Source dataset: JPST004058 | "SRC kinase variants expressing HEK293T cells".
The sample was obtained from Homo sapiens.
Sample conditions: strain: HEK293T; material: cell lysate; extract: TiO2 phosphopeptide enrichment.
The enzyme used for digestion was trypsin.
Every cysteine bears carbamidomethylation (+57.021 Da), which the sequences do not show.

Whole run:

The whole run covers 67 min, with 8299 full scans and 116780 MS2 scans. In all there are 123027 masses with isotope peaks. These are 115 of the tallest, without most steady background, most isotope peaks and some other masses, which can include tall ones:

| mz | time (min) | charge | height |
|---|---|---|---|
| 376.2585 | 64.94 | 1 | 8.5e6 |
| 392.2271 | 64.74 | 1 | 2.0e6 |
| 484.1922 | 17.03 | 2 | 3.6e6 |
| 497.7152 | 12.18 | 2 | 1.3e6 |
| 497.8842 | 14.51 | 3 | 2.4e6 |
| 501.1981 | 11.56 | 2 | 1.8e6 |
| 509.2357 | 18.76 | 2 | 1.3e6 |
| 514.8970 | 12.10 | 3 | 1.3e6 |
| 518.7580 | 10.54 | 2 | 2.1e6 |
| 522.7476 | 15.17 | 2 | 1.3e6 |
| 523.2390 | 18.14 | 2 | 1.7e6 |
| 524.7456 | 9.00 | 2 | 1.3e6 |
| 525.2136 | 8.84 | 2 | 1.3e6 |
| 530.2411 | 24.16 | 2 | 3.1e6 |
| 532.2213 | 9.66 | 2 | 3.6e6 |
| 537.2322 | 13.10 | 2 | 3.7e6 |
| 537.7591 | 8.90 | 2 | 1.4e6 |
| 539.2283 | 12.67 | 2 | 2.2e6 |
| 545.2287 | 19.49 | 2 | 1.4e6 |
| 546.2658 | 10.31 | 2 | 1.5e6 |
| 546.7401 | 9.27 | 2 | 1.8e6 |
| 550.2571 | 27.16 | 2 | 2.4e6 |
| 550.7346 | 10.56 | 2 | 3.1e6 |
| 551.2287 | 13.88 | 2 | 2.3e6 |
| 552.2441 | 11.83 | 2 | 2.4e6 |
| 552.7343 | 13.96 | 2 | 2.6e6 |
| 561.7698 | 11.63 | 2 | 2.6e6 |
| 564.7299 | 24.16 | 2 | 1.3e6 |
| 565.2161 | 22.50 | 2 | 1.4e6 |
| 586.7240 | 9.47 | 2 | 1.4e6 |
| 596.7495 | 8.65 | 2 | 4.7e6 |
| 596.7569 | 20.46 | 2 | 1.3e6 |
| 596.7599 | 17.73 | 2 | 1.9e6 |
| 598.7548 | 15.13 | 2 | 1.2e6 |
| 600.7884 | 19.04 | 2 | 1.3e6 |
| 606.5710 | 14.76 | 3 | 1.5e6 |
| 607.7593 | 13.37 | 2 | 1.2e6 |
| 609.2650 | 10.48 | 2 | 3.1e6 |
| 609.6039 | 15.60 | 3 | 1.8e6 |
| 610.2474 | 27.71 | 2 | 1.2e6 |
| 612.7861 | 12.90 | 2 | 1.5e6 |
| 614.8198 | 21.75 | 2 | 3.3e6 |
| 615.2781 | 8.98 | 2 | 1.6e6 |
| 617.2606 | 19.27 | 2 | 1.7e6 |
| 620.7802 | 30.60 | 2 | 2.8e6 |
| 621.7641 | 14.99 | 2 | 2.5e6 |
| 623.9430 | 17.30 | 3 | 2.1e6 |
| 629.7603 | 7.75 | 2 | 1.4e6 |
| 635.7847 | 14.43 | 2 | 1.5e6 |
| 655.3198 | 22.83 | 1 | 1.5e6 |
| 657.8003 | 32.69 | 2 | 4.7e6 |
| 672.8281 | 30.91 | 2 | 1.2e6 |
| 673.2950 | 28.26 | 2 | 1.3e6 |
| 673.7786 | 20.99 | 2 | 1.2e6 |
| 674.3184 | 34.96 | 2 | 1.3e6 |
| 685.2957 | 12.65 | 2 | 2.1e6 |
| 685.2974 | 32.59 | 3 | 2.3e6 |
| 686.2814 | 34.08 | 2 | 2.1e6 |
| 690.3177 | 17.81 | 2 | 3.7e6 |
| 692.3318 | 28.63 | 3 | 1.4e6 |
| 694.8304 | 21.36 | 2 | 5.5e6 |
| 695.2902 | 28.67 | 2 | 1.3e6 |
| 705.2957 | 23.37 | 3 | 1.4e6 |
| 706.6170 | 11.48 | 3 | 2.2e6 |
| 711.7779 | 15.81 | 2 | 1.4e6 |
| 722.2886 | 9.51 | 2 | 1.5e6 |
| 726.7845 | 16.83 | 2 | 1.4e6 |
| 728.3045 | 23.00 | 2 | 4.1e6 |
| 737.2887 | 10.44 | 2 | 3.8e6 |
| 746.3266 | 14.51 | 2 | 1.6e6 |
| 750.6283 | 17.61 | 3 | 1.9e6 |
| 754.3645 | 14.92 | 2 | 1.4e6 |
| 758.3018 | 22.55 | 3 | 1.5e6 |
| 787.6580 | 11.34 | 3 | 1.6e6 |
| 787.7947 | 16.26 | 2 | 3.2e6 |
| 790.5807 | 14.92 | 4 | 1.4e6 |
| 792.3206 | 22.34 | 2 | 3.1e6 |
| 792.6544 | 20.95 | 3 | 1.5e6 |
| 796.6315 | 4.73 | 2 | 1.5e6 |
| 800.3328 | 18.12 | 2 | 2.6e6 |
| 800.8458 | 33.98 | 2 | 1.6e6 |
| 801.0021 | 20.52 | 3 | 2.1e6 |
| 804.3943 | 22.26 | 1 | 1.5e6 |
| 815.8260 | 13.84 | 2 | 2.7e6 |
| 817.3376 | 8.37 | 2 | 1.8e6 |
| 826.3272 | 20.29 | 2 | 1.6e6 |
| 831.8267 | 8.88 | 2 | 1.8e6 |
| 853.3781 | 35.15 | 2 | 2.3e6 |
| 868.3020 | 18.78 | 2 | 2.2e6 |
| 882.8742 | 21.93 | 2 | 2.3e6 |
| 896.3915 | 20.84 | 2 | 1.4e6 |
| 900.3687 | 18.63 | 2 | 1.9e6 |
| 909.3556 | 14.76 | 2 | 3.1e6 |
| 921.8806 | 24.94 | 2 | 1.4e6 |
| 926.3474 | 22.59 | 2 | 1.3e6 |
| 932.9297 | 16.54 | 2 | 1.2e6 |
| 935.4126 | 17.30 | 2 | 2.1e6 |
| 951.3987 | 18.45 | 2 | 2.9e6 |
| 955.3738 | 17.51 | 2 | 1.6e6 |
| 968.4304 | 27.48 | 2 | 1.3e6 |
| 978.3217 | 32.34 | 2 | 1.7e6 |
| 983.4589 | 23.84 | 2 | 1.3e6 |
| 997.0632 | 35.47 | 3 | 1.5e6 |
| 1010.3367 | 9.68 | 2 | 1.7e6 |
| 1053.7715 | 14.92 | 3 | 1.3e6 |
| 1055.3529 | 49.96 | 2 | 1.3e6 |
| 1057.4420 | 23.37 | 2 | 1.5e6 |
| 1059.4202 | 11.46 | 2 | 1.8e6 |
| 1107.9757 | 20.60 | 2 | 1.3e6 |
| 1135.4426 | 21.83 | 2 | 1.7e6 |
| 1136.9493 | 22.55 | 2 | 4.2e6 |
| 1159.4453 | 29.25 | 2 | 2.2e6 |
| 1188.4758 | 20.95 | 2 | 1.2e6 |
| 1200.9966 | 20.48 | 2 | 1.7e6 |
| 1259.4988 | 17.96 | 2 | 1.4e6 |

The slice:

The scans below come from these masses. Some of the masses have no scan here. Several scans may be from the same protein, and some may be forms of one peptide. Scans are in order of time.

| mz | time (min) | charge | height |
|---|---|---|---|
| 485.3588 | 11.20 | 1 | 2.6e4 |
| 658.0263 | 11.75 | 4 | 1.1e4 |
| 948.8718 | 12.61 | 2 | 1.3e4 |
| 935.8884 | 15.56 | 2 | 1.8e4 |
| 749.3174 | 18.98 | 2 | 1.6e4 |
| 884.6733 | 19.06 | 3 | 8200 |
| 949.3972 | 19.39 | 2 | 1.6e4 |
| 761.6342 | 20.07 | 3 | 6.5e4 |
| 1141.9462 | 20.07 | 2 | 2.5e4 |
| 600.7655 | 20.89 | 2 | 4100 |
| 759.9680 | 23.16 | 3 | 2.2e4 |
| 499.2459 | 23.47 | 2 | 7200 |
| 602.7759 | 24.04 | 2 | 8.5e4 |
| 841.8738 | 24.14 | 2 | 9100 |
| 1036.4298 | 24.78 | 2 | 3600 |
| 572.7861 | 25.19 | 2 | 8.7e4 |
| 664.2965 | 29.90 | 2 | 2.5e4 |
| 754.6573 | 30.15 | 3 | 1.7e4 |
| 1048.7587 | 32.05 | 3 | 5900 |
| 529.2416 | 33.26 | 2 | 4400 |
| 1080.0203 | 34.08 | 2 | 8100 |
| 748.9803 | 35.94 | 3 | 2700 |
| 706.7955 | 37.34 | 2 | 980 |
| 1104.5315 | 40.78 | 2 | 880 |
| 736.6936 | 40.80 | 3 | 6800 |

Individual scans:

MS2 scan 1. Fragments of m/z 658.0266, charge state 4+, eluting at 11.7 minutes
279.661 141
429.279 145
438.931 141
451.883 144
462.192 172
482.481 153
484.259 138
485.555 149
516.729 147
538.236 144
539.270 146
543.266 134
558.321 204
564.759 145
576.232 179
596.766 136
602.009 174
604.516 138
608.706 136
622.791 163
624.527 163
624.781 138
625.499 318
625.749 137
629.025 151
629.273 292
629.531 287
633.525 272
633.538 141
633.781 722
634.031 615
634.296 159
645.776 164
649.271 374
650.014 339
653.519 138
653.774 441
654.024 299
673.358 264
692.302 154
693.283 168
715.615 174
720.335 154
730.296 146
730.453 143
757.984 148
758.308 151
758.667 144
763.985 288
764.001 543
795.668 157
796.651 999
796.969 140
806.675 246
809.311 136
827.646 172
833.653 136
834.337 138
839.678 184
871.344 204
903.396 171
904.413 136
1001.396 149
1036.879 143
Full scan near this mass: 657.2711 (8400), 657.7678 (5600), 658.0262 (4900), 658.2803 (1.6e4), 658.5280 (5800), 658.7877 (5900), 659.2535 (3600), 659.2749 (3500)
Labelled peaks: no ion series assigned
Best candidate: no peptide assigned

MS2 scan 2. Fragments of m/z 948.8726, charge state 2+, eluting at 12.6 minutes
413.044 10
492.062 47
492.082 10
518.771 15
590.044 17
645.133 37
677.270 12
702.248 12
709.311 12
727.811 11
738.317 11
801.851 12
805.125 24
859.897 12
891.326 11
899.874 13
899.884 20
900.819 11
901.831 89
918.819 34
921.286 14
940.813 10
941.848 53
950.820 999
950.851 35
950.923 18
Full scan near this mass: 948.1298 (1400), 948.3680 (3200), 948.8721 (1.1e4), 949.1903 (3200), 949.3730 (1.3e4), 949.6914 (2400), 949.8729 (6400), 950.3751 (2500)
Labelled peaks:
- precursor-H3PO4++, 899.87
Best candidate: VHTEEKS(ph)HECSECGK
Posterior probability: 0.25
Other contenders: VHTEEKSHECS(ph)ECGK (0.20)
Same sequence; the site is what is uncertain.
From: RB-associated KRAB zinc finger protein (RBAK, Q9NYW8), if the peptide is right

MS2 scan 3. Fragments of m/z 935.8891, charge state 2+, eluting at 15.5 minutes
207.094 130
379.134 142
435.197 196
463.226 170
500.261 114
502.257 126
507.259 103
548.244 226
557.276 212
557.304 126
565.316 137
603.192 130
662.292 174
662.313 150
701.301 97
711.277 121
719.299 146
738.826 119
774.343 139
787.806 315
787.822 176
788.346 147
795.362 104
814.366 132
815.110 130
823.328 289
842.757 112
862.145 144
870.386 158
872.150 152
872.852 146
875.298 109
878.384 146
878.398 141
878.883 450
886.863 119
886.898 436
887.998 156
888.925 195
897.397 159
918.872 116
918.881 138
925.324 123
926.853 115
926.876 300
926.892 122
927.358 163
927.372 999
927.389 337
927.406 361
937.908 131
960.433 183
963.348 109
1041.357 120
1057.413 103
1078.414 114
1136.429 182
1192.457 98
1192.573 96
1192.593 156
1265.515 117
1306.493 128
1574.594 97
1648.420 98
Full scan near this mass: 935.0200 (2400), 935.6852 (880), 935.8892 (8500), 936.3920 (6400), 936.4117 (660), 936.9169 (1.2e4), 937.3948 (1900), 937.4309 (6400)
Labelled peaks:
- y6, 500.26
- y7 +G, 557.28
- y9 +PC, 814.37
- y11 +PS(ph), 1078.41
- y13 +GG, 1192.46
- y15 +GG, 1306.49
- y19, 1574.59
- y19++, 787.81
- y20++ +A, 823.33
- b13, 1057.41
- y10-H2O, 963.35
- y19-H3PO4++, 738.83
- y20-H3PO4++, 774.34
- b7-NH3, 548.24
- b9-NH3, 662.29
- b10-NH3, 719.30
- precursor-H3PO4++, 886.90
- precursor-H2O++, 926.88
- precursor-NH3++, 927.37
Best candidate: QPAPGGGGGGGPS(ph)PCGPGGGGR
Posterior probability: 0.90
From: 3'-5' RNA helicase YTHDC2 (YTHDC2, Q9H6S0)

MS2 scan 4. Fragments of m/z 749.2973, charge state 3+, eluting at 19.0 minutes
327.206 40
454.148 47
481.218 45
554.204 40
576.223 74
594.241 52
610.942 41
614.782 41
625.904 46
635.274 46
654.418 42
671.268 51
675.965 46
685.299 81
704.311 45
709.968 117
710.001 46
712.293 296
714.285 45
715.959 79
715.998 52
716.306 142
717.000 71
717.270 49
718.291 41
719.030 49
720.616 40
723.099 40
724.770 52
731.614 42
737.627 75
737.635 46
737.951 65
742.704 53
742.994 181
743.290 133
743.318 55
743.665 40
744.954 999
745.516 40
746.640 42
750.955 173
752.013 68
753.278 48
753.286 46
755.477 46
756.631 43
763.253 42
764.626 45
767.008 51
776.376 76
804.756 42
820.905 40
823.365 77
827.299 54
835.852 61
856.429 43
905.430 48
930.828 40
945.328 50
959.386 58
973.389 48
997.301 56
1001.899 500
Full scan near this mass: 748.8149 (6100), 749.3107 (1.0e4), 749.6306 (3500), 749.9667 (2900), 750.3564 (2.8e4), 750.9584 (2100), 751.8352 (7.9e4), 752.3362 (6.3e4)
Labelled peaks:
- y8, 776.38
- y9 +E, 905.43
- y15++, 823.37
- y17++ +GY(ph), 973.39
- y18++ +G, 1001.90
- precursor-H2O+++, 743.29
Best candidate: DQGGY(ph)TMHQDQEGDTDAGLK
Posterior probability: 0.90
From: Microtubule-associated protein tau (MAPT, P10636)

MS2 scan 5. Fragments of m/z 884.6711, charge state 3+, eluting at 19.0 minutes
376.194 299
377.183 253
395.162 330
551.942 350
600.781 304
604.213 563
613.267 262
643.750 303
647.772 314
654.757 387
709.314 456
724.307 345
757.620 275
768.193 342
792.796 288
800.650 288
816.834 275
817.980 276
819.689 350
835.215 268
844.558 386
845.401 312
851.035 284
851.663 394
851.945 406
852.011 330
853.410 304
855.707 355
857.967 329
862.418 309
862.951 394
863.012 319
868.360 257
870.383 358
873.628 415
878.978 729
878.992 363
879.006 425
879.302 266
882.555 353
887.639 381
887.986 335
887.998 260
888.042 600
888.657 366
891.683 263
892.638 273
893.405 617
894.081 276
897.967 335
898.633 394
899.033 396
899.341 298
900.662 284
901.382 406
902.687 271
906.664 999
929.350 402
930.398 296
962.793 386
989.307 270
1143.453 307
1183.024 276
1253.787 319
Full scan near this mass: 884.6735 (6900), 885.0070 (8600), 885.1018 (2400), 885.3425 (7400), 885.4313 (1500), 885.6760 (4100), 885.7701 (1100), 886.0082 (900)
Labelled peaks:
- b10++, 604.21
- b13++ +TEF, 792.80
- precursor-H3PO4+++, 852.01
- precursor-NH3+++, 878.99
Best candidate: S(ph)NNS(ph)RKSSADTEFSDECTTAER
Posterior probability: 0.15
Other contenders: S(ph)NNSRKSS(ph)ADTEFSDECTTAER (0.10); S(ph)NNSRKS(ph)SADTEFSDECTTAER (0.10)
Same sequence; the site is what is uncertain.
From: 3'-5' RNA helicase YTHDC2 (YTHDC2, Q9H6S0), if the peptide is right

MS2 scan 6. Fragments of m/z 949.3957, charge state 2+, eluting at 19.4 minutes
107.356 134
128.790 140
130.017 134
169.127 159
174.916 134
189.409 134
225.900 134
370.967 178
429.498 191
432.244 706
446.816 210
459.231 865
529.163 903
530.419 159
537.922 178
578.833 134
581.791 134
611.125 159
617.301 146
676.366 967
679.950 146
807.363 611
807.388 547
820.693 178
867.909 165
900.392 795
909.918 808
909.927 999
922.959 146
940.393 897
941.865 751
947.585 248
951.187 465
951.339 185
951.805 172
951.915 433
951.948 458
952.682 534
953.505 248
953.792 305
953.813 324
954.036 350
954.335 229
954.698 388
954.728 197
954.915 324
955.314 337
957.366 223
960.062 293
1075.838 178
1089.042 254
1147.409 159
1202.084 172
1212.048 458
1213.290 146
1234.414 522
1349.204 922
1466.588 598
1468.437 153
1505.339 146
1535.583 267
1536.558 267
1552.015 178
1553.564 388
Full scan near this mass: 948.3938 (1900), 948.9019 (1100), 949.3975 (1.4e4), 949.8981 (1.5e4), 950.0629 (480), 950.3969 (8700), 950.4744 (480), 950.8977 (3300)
Labelled peaks:
- y4, 432.24
- y7 +CTN, 807.36
- b13, 1553.56
- y9-H2O, 1147.41
- b10-NH3, 1234.41
- b13-H2O, 1535.58
- b13-NH3, 1536.56
- precursor-H3PO4++, 900.39
- precursor-H2O++, 940.39
Best candidate: RAETFAGY(ph)DCTNSPTK
Posterior probability: 0.55
From: Rho guanine nucleotide exchange factor 18 (ARHGEF18, Q6ZSZ5), if the peptide is right

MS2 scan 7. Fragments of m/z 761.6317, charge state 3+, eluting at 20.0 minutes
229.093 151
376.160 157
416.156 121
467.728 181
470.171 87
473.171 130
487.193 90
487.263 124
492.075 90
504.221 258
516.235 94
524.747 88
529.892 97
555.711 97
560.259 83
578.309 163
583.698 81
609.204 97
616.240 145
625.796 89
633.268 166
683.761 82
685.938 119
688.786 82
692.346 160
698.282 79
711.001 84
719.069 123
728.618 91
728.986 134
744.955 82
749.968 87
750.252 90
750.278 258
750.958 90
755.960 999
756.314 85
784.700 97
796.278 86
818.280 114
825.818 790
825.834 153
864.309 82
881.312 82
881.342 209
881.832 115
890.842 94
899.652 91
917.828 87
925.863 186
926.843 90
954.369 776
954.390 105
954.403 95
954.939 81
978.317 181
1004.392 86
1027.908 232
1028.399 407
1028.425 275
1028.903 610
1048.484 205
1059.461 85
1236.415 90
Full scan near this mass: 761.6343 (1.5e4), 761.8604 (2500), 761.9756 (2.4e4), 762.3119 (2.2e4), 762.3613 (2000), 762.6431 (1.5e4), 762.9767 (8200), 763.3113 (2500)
Labelled peaks:
- y4, 578.31
- y5 +N, 692.35
- y7++ +NQ, 467.73
- y8 +N, 1048.48
- y8++, 524.75
- y9++ +A, 560.26
- b6, 818.28
- b7 +C, 978.32
- b13++, 796.28
- b15++ +NF, 926.84
- y8-NH3++, 516.24
- y16-H2O++, 1004.39
- b10-H2O++, 609.20
- b15-H2O++, 917.83
- a3, 473.17
- precursor-H3PO4+++, 728.99
- precursor-NH3+++, 755.96
- internal-NQNF, 504.22
Best candidate: KEY(ph)MDACGEANNQNFQQR
Posterior probability: 0.90
From: Zinc finger CCHC domain-containing protein 8 (ZCCHC8, Q6NZY4)

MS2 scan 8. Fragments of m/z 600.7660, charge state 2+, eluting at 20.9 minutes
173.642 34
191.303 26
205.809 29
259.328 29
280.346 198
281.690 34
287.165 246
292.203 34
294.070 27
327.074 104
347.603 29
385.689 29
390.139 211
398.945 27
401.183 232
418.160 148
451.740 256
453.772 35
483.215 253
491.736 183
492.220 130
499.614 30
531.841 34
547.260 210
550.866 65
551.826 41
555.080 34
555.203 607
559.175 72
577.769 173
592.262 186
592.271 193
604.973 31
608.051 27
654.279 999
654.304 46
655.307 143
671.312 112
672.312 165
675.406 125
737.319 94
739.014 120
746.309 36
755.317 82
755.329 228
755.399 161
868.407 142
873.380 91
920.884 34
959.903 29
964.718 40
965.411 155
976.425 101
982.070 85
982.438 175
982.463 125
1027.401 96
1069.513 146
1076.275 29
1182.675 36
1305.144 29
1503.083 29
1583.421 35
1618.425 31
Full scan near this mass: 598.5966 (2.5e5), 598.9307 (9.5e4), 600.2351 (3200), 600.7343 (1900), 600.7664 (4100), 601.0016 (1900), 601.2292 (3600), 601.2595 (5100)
Labelled peaks:
- y3 +HY(ph)R, 555.20
- y4 +V, 654.28
- y5 +T, 755.33
- y6 +L, 868.41
- y7 +N, 982.46
- y7++, 491.74
- b5, 547.26
- y5-H2O, 737.32
- y7-NH3, 965.41
- y7-NH3++, 483.22
- precursor-NH3++, 592.26
Best candidate: MSNLTVHY(ph)R
Posterior probability: 0.99
From: RB-associated KRAB zinc finger protein (RBAK, Q9NYW8)

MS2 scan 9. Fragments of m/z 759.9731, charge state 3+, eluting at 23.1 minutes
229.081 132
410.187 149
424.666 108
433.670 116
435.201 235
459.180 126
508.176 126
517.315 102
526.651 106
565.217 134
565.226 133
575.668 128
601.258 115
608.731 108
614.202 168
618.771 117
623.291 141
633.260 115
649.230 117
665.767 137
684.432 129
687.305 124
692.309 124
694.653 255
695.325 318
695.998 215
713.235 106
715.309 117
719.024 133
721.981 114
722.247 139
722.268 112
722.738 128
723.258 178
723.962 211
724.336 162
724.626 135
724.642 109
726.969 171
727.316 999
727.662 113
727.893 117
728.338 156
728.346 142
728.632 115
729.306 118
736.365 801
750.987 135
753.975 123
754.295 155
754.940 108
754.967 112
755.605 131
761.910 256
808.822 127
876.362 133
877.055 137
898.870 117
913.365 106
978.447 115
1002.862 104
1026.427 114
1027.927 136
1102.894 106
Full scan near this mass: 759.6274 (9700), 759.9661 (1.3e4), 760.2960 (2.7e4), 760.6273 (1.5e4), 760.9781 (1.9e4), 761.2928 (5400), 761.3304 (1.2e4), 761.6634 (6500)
Labelled peaks:
- y3 +CQK, 435.20
- y6 +TSL, 736.37
- b8++, 424.67
- b9++ +S(ph), 508.18
- b11++ +PD, 614.20
- b13++ +SE, 722.25
- y11-H2O++, 623.29
- y19-H3PO4++, 1026.43
- b9-H3PO4++, 459.18
- b11-H3PO4++, 565.22
- b12-H3PO4++, 608.73
- b13-H2O++, 713.24
- b17-H2O++, 913.37
- precursor-H3PO4+++, 727.32
- precursor-H2O+++, 753.98
- precursor-NH3+++, 754.30
Best candidate: KSEAGHAS(ph)S(ph)PDSEVTSLCQK
Posterior probability: 0.40
Other contenders: KS(ph)EAGHASS(ph)PDSEVTSLCQK (0.40)
Same sequence; the site is what is uncertain.
From: Zinc finger CCHC domain-containing protein 8 (ZCCHC8, Q6NZY4)

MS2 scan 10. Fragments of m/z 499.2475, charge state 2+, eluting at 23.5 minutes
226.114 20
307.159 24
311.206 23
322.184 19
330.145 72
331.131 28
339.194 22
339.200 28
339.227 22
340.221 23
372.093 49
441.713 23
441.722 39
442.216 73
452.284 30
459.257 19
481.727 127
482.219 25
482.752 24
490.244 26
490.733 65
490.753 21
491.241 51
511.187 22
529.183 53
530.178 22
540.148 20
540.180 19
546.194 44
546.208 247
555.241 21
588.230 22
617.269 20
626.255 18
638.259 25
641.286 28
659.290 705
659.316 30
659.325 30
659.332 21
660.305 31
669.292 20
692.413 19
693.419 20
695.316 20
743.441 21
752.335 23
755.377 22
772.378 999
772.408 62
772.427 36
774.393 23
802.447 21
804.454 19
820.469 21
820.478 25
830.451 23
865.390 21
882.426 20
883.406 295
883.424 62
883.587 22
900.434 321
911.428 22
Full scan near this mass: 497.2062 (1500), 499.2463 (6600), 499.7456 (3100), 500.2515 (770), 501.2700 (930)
Labelled peaks:
- y4, 546.21
- y5 +I, 659.29
- y5++, 330.15
- y6 +I, 772.38
- y7 +Q, 900.43
- b3 +PQI, 339.20
- b4 +I, 452.28
- b5 +Y(ph), 695.32
- b6 +G, 752.34
- y4-NH3, 529.18
- y7-NH3, 883.41
- a3, 311.21
- precursor-H2O++, 490.24
- precursor-NH3++, 490.73
- internal-Y(ph)GA, 372.09
Best candidate: PQIIY(ph)GAR
Posterior probability: 0.90

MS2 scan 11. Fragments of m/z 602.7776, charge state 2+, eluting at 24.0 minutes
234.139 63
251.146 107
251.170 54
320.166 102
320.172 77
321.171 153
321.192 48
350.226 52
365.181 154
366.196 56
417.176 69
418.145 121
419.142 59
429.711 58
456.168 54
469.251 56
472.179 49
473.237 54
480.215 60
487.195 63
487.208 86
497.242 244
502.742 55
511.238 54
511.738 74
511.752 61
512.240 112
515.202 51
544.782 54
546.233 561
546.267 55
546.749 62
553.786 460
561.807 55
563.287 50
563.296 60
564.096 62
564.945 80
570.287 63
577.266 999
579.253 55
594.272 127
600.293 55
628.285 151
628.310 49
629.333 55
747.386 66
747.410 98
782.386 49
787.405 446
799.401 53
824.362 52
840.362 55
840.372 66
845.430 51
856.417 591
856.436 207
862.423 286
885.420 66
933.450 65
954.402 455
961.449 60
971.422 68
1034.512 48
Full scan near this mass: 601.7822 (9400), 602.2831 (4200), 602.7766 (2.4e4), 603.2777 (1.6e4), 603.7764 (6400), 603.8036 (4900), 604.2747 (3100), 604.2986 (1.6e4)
Labelled peaks:
- y3 +MSK, 365.18
- y4 +D, 480.22
- y5 +P, 577.27
- y7 +PI, 787.41
- y8 +S(ph), 954.40
- y9++ +H, 546.23
- b2 +IH, 251.15
- b3 +S(ph), 418.15
- b4 +P, 515.20
- b5 +I, 628.29
- b7 +PD, 840.36
- b8 +M, 971.42
- y8-H3PO4, 856.42
- y9-H3PO4++, 497.24
- b3-H3PO4, 320.17
- a4, 487.21
- a5, 600.29
- precursor-H3PO4++, 553.79
- precursor-NH3++, 594.27
Best candidate: IHS(ph)PIPDMSK
Posterior probability: 0.99
From: Zinc finger CCHC domain-containing protein 8 (ZCCHC8, Q6NZY4)

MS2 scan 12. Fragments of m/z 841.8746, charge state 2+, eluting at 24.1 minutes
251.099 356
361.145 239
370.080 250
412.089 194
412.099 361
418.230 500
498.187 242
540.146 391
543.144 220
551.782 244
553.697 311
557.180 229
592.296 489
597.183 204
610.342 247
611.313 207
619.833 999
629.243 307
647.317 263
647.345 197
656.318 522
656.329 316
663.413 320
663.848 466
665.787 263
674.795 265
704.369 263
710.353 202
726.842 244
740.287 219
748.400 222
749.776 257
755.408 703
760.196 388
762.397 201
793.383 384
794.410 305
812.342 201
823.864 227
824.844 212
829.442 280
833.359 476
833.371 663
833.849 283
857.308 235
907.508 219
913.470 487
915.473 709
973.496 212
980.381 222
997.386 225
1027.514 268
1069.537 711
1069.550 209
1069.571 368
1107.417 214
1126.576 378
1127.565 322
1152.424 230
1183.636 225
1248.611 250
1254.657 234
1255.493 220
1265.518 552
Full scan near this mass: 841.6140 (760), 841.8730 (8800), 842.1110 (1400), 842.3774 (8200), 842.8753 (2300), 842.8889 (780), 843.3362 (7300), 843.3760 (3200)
Labelled peaks:
- y4, 418.23
- y7 +SHI, 755.41
- y9 +SA, 913.47
- y10 +N, 1027.51
- b4, 543.14
- b7 +INS, 857.31
- b10 +ASH, 1152.42
- b11 +I, 1265.52
- a2, 251.10
- precursor-NH3++, 833.36
Best candidate: YDS(ph)PINSASHIPSSK
Posterior probability: 0.65
Other contenders: Y(ph)DSPINSASHIPSSK (0.35)
Same sequence; the site is what is uncertain.
From: Actin-binding LIM protein 1 (ABLIM1, O14639)

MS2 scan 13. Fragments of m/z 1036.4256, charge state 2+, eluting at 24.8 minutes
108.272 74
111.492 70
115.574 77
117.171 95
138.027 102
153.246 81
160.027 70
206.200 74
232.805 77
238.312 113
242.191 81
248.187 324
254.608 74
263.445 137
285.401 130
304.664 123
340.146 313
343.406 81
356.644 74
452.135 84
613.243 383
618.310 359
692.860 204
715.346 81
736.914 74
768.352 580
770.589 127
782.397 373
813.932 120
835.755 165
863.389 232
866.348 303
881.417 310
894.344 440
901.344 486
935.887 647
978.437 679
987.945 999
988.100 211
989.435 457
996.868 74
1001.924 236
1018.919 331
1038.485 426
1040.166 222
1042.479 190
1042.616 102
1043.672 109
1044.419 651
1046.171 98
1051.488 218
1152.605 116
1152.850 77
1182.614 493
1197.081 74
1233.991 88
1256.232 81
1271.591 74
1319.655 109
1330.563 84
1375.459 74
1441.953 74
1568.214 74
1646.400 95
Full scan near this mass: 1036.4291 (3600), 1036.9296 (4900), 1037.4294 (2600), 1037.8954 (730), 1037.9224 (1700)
Labelled peaks:
- y9, 1044.42
- b3 +AMH, 340.15
- b7, 768.35
Best candidate: AMHQAQTMEGCSS(ph)PMVVK
Posterior probability: 0.45
Other contenders: AMHQAQTMEGCS(ph)SPMVVK (0.15)
Same sequence; the site is what is uncertain.
From: CUGBP Elav-like family member 1 (CELF1, Q92879), if the peptide is right

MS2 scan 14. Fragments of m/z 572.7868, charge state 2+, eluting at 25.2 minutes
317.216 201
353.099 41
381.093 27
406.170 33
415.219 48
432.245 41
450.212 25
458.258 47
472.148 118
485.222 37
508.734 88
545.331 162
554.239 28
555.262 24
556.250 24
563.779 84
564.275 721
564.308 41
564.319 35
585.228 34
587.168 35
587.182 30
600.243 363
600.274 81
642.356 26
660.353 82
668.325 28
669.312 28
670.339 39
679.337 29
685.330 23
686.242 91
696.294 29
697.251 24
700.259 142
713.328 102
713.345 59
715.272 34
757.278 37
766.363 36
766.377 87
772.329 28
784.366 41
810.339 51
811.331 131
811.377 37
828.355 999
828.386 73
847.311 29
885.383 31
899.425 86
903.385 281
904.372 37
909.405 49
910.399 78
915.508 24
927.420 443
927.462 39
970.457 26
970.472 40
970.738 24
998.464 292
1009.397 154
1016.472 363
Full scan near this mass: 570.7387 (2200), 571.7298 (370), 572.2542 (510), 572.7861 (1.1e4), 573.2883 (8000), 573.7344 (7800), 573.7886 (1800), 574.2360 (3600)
Labelled peaks:
- y3 +VAK, 317.22
- y4 +D, 432.25
- y5 +I, 545.33
- y6 +D, 660.35
- y7 +Y(ph), 903.39
- y8 +L, 1016.47
- y8++, 508.73
- b3 +KLY(ph), 485.22
- b4 +D, 600.24
- b5 +I, 713.33
- b6 +D, 828.36
- b7 +V, 927.42
- b8 +A, 998.46
- y4-NH3, 415.22
- y7-H2O, 885.38
- b5-NH3, 696.29
- b6-H2O, 810.34
- b6-NH3, 811.33
- b6-NH3++, 406.17
- b7-H2O, 909.41
- b7-NH3, 910.40
- a5, 685.33
- a7, 899.43
- precursor-H2O++, 563.78
- precursor-NH3++, 564.28
- internal-LY(ph)D, 472.15
Best candidate: KLY(ph)DIDVAK
Posterior probability: 0.99
From: Large ribosomal subunit protein uL23 (RPL23A, P62750)

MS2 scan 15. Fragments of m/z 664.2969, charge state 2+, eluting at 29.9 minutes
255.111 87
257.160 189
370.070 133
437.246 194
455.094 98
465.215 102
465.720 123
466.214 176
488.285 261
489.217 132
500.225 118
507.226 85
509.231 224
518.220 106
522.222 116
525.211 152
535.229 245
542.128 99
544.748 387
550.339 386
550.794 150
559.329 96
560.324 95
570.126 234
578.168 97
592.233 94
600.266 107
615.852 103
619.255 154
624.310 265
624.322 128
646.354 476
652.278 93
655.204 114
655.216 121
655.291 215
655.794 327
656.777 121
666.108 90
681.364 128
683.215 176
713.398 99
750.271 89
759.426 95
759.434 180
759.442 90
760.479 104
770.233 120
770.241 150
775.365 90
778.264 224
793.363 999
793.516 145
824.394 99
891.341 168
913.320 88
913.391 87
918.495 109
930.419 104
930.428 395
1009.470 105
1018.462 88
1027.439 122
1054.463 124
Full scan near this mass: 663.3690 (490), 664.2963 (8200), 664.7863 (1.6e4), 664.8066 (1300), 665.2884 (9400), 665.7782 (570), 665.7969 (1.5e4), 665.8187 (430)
Labelled peaks:
- y3 +YVR, 437.25
- y4 +L, 550.34
- y5 +Y(ph), 793.36
- y6 +H, 930.42
- y6++, 465.72
- y7++ +S, 509.23
- y8++ +A, 544.75
- b5, 535.23
- b6 +Y(ph), 778.26
- b7 +L, 891.34
- y2-NH3, 257.16
- y6-NH3, 913.39
- y7-H2O++, 500.23
- y9-NH3++, 600.27
- precursor-H2O++, 655.29
- precursor-NH3++, 655.79
- internal-Y(ph)LYV, 619.26
Best candidate: (pyro)-QQASHY(ph)LYVR
Posterior probability: 0.99
From: Ribosomal RNA-processing protein 7 homolog A (RRP7A, Q9Y3A4)

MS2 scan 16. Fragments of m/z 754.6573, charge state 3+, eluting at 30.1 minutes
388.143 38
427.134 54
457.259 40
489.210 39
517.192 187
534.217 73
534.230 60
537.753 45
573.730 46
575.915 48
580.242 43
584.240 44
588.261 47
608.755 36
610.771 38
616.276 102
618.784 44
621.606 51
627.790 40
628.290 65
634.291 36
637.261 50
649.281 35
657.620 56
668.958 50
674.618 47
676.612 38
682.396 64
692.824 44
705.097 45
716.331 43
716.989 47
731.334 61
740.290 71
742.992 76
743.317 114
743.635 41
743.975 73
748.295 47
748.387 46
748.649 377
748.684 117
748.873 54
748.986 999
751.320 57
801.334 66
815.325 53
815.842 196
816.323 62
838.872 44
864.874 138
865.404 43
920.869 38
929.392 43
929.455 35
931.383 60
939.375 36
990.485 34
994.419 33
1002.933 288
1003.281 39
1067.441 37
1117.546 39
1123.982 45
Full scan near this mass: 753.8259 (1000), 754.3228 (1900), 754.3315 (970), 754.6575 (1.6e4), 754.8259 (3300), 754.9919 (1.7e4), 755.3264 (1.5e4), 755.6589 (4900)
Labelled peaks:
- y11++, 627.79
- y14++ +MED, 815.33
- y15++ +V, 864.87
- y16++ +E, 929.39
- y17++ +F, 1002.93
- y17+++, 668.96
- y18++ +E, 1067.44
- b4, 534.22
- b10++, 608.76
- b11++ +G, 637.26
- y4-H2O, 457.26
- y11-H2O++, 618.78
- y16-NH3++, 920.87
- y17-NH3++, 994.42
- b3-NH3, 388.14
- b4-NH3, 517.19
- precursor-H2O+++, 748.65
- precursor-NH3+++, 748.99
Best candidate: QEFEVMEDHAGTY(ph)GLGDRK
Posterior probability: 0.85
From: Microtubule-associated protein tau (MAPT, P10636)

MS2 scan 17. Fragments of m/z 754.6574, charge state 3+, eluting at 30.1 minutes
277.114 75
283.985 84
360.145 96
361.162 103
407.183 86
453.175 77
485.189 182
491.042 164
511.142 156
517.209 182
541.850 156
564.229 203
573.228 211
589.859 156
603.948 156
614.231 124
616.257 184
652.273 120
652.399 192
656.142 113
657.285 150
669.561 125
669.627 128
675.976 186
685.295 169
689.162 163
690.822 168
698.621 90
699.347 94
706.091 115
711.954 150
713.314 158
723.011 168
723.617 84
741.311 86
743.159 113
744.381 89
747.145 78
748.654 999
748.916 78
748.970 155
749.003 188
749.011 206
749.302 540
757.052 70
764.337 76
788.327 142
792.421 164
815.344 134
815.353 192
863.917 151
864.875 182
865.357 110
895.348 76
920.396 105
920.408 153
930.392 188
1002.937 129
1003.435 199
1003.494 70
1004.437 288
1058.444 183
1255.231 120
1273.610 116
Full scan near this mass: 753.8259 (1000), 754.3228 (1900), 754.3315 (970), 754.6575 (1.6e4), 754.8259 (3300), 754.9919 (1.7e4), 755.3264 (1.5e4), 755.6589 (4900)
Labelled peaks:
- y12++, 685.30
- y14++ +ME, 815.34
- y15++ +V, 864.88
- y17++ +FE, 1002.94
- b6, 764.34
- b9++ +EDH, 573.23
- b18++, 1058.44
- y13-NH3++, 741.31
- y16-H2O++, 920.40
- b5-NH3, 616.26
- b9-H2O++, 564.23
- precursor-H2O+++, 748.65
- precursor-NH3+++, 748.97
- internal-EDHA, 453.18
- y17++ isotope, 1003.44
Best candidate: QEFEVMEDHAGTY(ph)GLGDRK
Posterior probability: 0.90
From: Microtubule-associated protein tau (MAPT, P10636)

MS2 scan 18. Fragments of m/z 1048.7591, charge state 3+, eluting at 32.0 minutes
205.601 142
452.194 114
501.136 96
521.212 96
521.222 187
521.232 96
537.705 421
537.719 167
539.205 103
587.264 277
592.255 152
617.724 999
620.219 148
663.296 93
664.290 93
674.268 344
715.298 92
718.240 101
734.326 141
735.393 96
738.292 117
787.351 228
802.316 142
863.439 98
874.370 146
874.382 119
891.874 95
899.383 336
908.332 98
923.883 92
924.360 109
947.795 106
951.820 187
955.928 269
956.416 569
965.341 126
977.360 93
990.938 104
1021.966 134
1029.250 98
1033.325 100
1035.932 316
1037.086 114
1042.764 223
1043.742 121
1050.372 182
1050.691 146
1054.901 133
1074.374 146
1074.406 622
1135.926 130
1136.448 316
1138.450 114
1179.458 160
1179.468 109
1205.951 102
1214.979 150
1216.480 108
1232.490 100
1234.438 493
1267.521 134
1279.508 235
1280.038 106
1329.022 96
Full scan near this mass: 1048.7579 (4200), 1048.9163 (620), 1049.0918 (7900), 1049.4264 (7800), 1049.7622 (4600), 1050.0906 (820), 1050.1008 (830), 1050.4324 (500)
Labelled peaks:
- y4, 521.21
- y5 +A, 592.26
- y6 +A, 663.30
- y7 +A, 734.33
- y8 +Y(ph), 977.36
- y9 +P, 1074.41
- y9++, 537.71
- y10 +C, 1234.44
- y10++, 617.72
- y11++ +L, 674.27
- y12++ +Q, 738.29
- y13++ +Q, 802.32
- y15++ +NE, 923.88
- y19++, 1135.93
- y20++ +S, 1179.46
- y21++ +A, 1214.98
- y22++ +E, 1279.51
- y23++ +V, 1329.02
- b6, 587.26
- b8 +EA, 787.35
- b9 +S, 874.38
- y21-H2O++, 1205.95
- precursor-H2O+++, 1042.76
Best candidate: SGLDDVEASSSYSNEQQLCPY(ph)AAAGECR
Posterior probability: 0.99
From: E3 ubiquitin-protein ligase makorin-2 (MKRN2, Q9H000)

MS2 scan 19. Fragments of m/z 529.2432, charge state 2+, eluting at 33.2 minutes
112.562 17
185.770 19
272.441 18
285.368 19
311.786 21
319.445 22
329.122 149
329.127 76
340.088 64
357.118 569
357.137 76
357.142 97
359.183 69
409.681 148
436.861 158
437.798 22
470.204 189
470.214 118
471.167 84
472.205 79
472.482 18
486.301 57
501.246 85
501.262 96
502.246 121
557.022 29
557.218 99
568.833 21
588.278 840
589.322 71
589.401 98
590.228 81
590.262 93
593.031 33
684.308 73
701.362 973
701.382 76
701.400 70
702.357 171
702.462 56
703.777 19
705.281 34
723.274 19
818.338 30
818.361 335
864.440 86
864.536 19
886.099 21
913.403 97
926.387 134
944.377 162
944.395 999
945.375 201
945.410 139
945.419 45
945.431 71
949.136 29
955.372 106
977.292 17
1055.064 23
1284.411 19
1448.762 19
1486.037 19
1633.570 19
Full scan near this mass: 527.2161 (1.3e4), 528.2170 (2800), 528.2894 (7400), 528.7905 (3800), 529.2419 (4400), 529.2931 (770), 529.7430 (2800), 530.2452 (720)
Labelled peaks:
- y3 +YYR, 501.25
- y4 +S, 588.28
- y5 +L, 701.36
- y6 +Y(ph), 944.40
- b2 +IY(ph), 357.12
- b3 +L, 470.20
- y6-H2O, 926.39
- a2, 329.13
Best candidate: IY(ph)LSYYR
Posterior probability: 0.95
From: Vacuolar protein sorting-associated protein 52 homolog (VPS52, Q8N1B4)

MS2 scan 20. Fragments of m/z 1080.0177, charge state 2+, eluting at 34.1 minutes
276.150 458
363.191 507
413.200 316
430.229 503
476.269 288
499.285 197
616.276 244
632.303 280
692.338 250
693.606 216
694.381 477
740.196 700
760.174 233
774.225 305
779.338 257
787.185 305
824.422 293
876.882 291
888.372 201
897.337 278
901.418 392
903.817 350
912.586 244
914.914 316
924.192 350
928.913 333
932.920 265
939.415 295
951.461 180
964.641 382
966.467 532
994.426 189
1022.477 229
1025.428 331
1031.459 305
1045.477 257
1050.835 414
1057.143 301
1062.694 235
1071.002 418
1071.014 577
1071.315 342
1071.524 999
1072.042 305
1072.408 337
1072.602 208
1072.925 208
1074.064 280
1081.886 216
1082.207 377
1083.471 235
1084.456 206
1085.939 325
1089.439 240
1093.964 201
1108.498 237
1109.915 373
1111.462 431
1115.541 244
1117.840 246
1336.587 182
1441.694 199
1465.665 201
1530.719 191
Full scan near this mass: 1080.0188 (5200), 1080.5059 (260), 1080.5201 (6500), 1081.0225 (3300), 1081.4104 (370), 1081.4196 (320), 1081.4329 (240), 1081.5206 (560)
Labelled peaks:
- y4, 476.27
- y6 +AF, 694.38
- y8 +QE, 951.46
- y12, 1441.69
- b4, 430.23
- b10, 1045.48
- b12 +YQ, 1336.59
- b13 +E, 1465.67
- b4-NH3, 413.20
- precursor-H2O++, 1071.01
- precursor-H2O++ isotope, 1071.52
Best candidate: QTTVSNSQQAYQEAFEISK
Posterior probability: 0.90
From: 14-3-3 protein beta/alpha (YWHAB, P31946)

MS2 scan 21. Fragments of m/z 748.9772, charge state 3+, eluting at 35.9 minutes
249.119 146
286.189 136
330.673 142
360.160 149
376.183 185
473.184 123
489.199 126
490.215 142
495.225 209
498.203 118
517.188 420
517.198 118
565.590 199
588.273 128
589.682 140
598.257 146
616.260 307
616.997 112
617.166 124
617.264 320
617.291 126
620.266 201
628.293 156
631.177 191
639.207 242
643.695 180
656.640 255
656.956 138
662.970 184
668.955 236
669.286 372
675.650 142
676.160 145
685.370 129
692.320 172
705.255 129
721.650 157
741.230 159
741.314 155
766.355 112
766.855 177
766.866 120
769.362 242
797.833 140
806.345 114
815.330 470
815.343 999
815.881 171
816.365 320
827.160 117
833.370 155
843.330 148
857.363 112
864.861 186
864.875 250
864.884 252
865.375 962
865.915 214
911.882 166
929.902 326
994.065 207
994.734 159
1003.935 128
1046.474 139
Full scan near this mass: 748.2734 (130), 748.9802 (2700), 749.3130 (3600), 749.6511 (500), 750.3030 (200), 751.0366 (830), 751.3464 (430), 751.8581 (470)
Against scan 16, this peptide measures about 17.04 Da lighter. Shared peaks include scan 16's y14++, y15++ and y17+++. Shifted by that mass: scan 16's b4 to 517.19.
Labelled peaks:
- y8++, 495.23
- y9 +G, 1046.47
- y14++, 815.34
- y15++ +V, 864.88
- y17+++ +FE, 668.96
- b4, 517.19
- b5 +V, 616.26
- y2-NH3, 286.19
- y13-NH3++, 741.31
- y14-H2O++, 806.35
- b5-H2O, 598.26
- a3, 360.16
- a4, 489.20
- y17+++ isotope, 669.29
Best candidate: (pyro)-QEFEVMEDHAGTY(ph)GLGDRK
Posterior probability: 0.60
From: Microtubule-associated protein tau (MAPT, P10636), if the peptide is right

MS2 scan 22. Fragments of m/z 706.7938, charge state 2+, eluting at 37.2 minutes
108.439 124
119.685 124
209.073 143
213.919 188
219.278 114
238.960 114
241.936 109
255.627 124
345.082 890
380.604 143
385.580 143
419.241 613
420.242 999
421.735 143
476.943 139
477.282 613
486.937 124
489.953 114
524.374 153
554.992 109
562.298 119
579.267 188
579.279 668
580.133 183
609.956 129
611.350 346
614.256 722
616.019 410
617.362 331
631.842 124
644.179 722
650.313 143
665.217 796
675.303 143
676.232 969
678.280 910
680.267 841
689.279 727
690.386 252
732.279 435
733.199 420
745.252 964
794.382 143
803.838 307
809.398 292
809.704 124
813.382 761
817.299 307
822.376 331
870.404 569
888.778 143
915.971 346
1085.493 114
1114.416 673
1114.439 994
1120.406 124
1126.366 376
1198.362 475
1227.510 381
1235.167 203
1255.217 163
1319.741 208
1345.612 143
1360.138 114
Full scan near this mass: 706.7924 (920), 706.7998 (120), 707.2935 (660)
Labelled peaks:
- y3 +MIR, 419.24
- y4 +C, 579.28
- y5 +A, 650.31
- y6 +Y, 813.38
- y7 +G, 870.40
- y10++ +ELY(ph), 678.28
- b6-H2O, 745.25
Best candidate: GELY(ph)GYACMIR
Posterior probability: 0.99
From: Schlafen family member 11 (SLFN11, Q7Z7L1)

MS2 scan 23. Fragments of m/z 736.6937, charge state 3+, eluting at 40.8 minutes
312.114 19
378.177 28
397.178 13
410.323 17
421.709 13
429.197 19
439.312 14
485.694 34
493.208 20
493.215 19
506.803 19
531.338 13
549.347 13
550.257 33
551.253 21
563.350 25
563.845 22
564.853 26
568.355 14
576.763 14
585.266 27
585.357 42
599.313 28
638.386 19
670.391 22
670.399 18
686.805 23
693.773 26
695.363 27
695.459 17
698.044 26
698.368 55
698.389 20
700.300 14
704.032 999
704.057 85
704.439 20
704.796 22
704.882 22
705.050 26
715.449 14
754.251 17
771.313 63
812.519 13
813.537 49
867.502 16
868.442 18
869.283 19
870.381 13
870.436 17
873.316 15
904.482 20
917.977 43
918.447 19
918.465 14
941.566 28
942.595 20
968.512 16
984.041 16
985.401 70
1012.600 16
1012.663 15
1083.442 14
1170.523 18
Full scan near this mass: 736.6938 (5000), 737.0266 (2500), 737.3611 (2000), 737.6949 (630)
Labelled peaks:
- y5, 585.36
- y7 +VK, 812.52
- y8 +E, 941.57
- y9 +A, 1012.60
- y9++, 506.80
- y10++ +L, 563.35
- y12++ +VD, 670.40
- b5, 754.25
- b6 +D, 869.28
- b3-H3PO4, 397.18
- b6-H3PO4, 771.31
- b7-H3PO4, 870.38
- b8-H3PO4, 985.40
- b8-H3PO4++, 493.21
- b10-H3PO4++, 585.27
- b15-H3PO4++, 868.44
- b16-H3PO4++, 917.98
- precursor-H3PO4+++, 704.03
- internal-DLAE, 429.20
Best candidate: (ac)-S(ph)REMQDVDLAEVKPLVEK
Posterior probability: 0.99
From: Protein NDRG1 (NDRG1, Q92597)

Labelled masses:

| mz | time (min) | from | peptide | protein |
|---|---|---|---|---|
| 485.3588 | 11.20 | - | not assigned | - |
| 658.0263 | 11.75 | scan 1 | not assigned | - |
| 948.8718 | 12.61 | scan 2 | VHTEEKS(ph)HECSECGK (only a guess) | RBAK, if the peptide is right |
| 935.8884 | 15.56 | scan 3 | QPAPGGGGGGGPS(ph)PCGPGGGGR | YTHDC2 |
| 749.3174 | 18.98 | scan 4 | DQGGY(ph)TMHQDQEGDTDAGLK | MAPT |
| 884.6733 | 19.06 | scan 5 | S(ph)NNS(ph)RKSSADTEFSDECTTAER (only a guess) | YTHDC2, if the peptide is right |
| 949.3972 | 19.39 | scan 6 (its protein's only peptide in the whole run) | RAETFAGY(ph)DCTNSPTK (uncertain) | ARHGEF18, if the peptide is right (rests on one peptide) |
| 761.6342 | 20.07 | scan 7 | KEY(ph)MDACGEANNQNFQQR | ZCCHC8 |
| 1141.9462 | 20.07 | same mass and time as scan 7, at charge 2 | KEY(ph)MDACGEANNQNFQQR | ZCCHC8 |
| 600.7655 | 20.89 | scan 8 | MSNLTVHY(ph)R | RBAK |
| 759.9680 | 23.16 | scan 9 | KSEAGHAS(ph)S(ph)PDSEVTSLCQK (site uncertain) | ZCCHC8 |
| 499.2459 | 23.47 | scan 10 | PQIIY(ph)GAR | - |
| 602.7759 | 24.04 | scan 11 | IHS(ph)PIPDMSK | ZCCHC8 |
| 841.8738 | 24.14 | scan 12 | YDS(ph)PINSASHIPSSK (site uncertain) | ABLIM1 |
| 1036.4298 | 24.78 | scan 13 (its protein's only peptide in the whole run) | AMHQAQTMEGCSS(ph)PMVVK (only a guess) | CELF1, if the peptide is right (rests on one peptide) |
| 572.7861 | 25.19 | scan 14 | KLY(ph)DIDVAK | RPL23A |
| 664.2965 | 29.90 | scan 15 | (pyro)-QQASHY(ph)LYVR | RRP7A |
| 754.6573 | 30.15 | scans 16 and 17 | QEFEVMEDHAGTY(ph)GLGDRK | MAPT |
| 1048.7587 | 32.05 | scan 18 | SGLDDVEASSSYSNEQQLCPY(ph)AAAGECR | MKRN2 |
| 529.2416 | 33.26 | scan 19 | IY(ph)LSYYR | VPS52 |
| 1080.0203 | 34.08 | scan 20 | QTTVSNSQQAYQEAFEISK | YWHAB |
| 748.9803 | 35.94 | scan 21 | (pyro)-QEFEVMEDHAGTY(ph)GLGDRK (uncertain) | MAPT, if the peptide is right |
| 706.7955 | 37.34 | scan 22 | GELY(ph)GYACMIR | SLFN11 |
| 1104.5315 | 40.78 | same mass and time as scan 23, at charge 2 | (ac)-S(ph)REMQDVDLAEVKPLVEK | NDRG1 |
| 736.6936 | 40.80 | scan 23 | (ac)-S(ph)REMQDVDLAEVKPLVEK | NDRG1 |

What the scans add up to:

- Scans 4, 16 and 17: 2 peptides of Microtubule-associated protein tau (MAPT, P10636). These scans cover residues 6-44 of its 758 residues. Scan 21 may belong here too.
- Scans 7, 9 and 11: 3 peptides of Zinc finger CCHC domain-containing protein 8 (ZCCHC8, Q6NZY4). These scans cover residues 256-273, 590-609 and 656-665 of its 707 residues.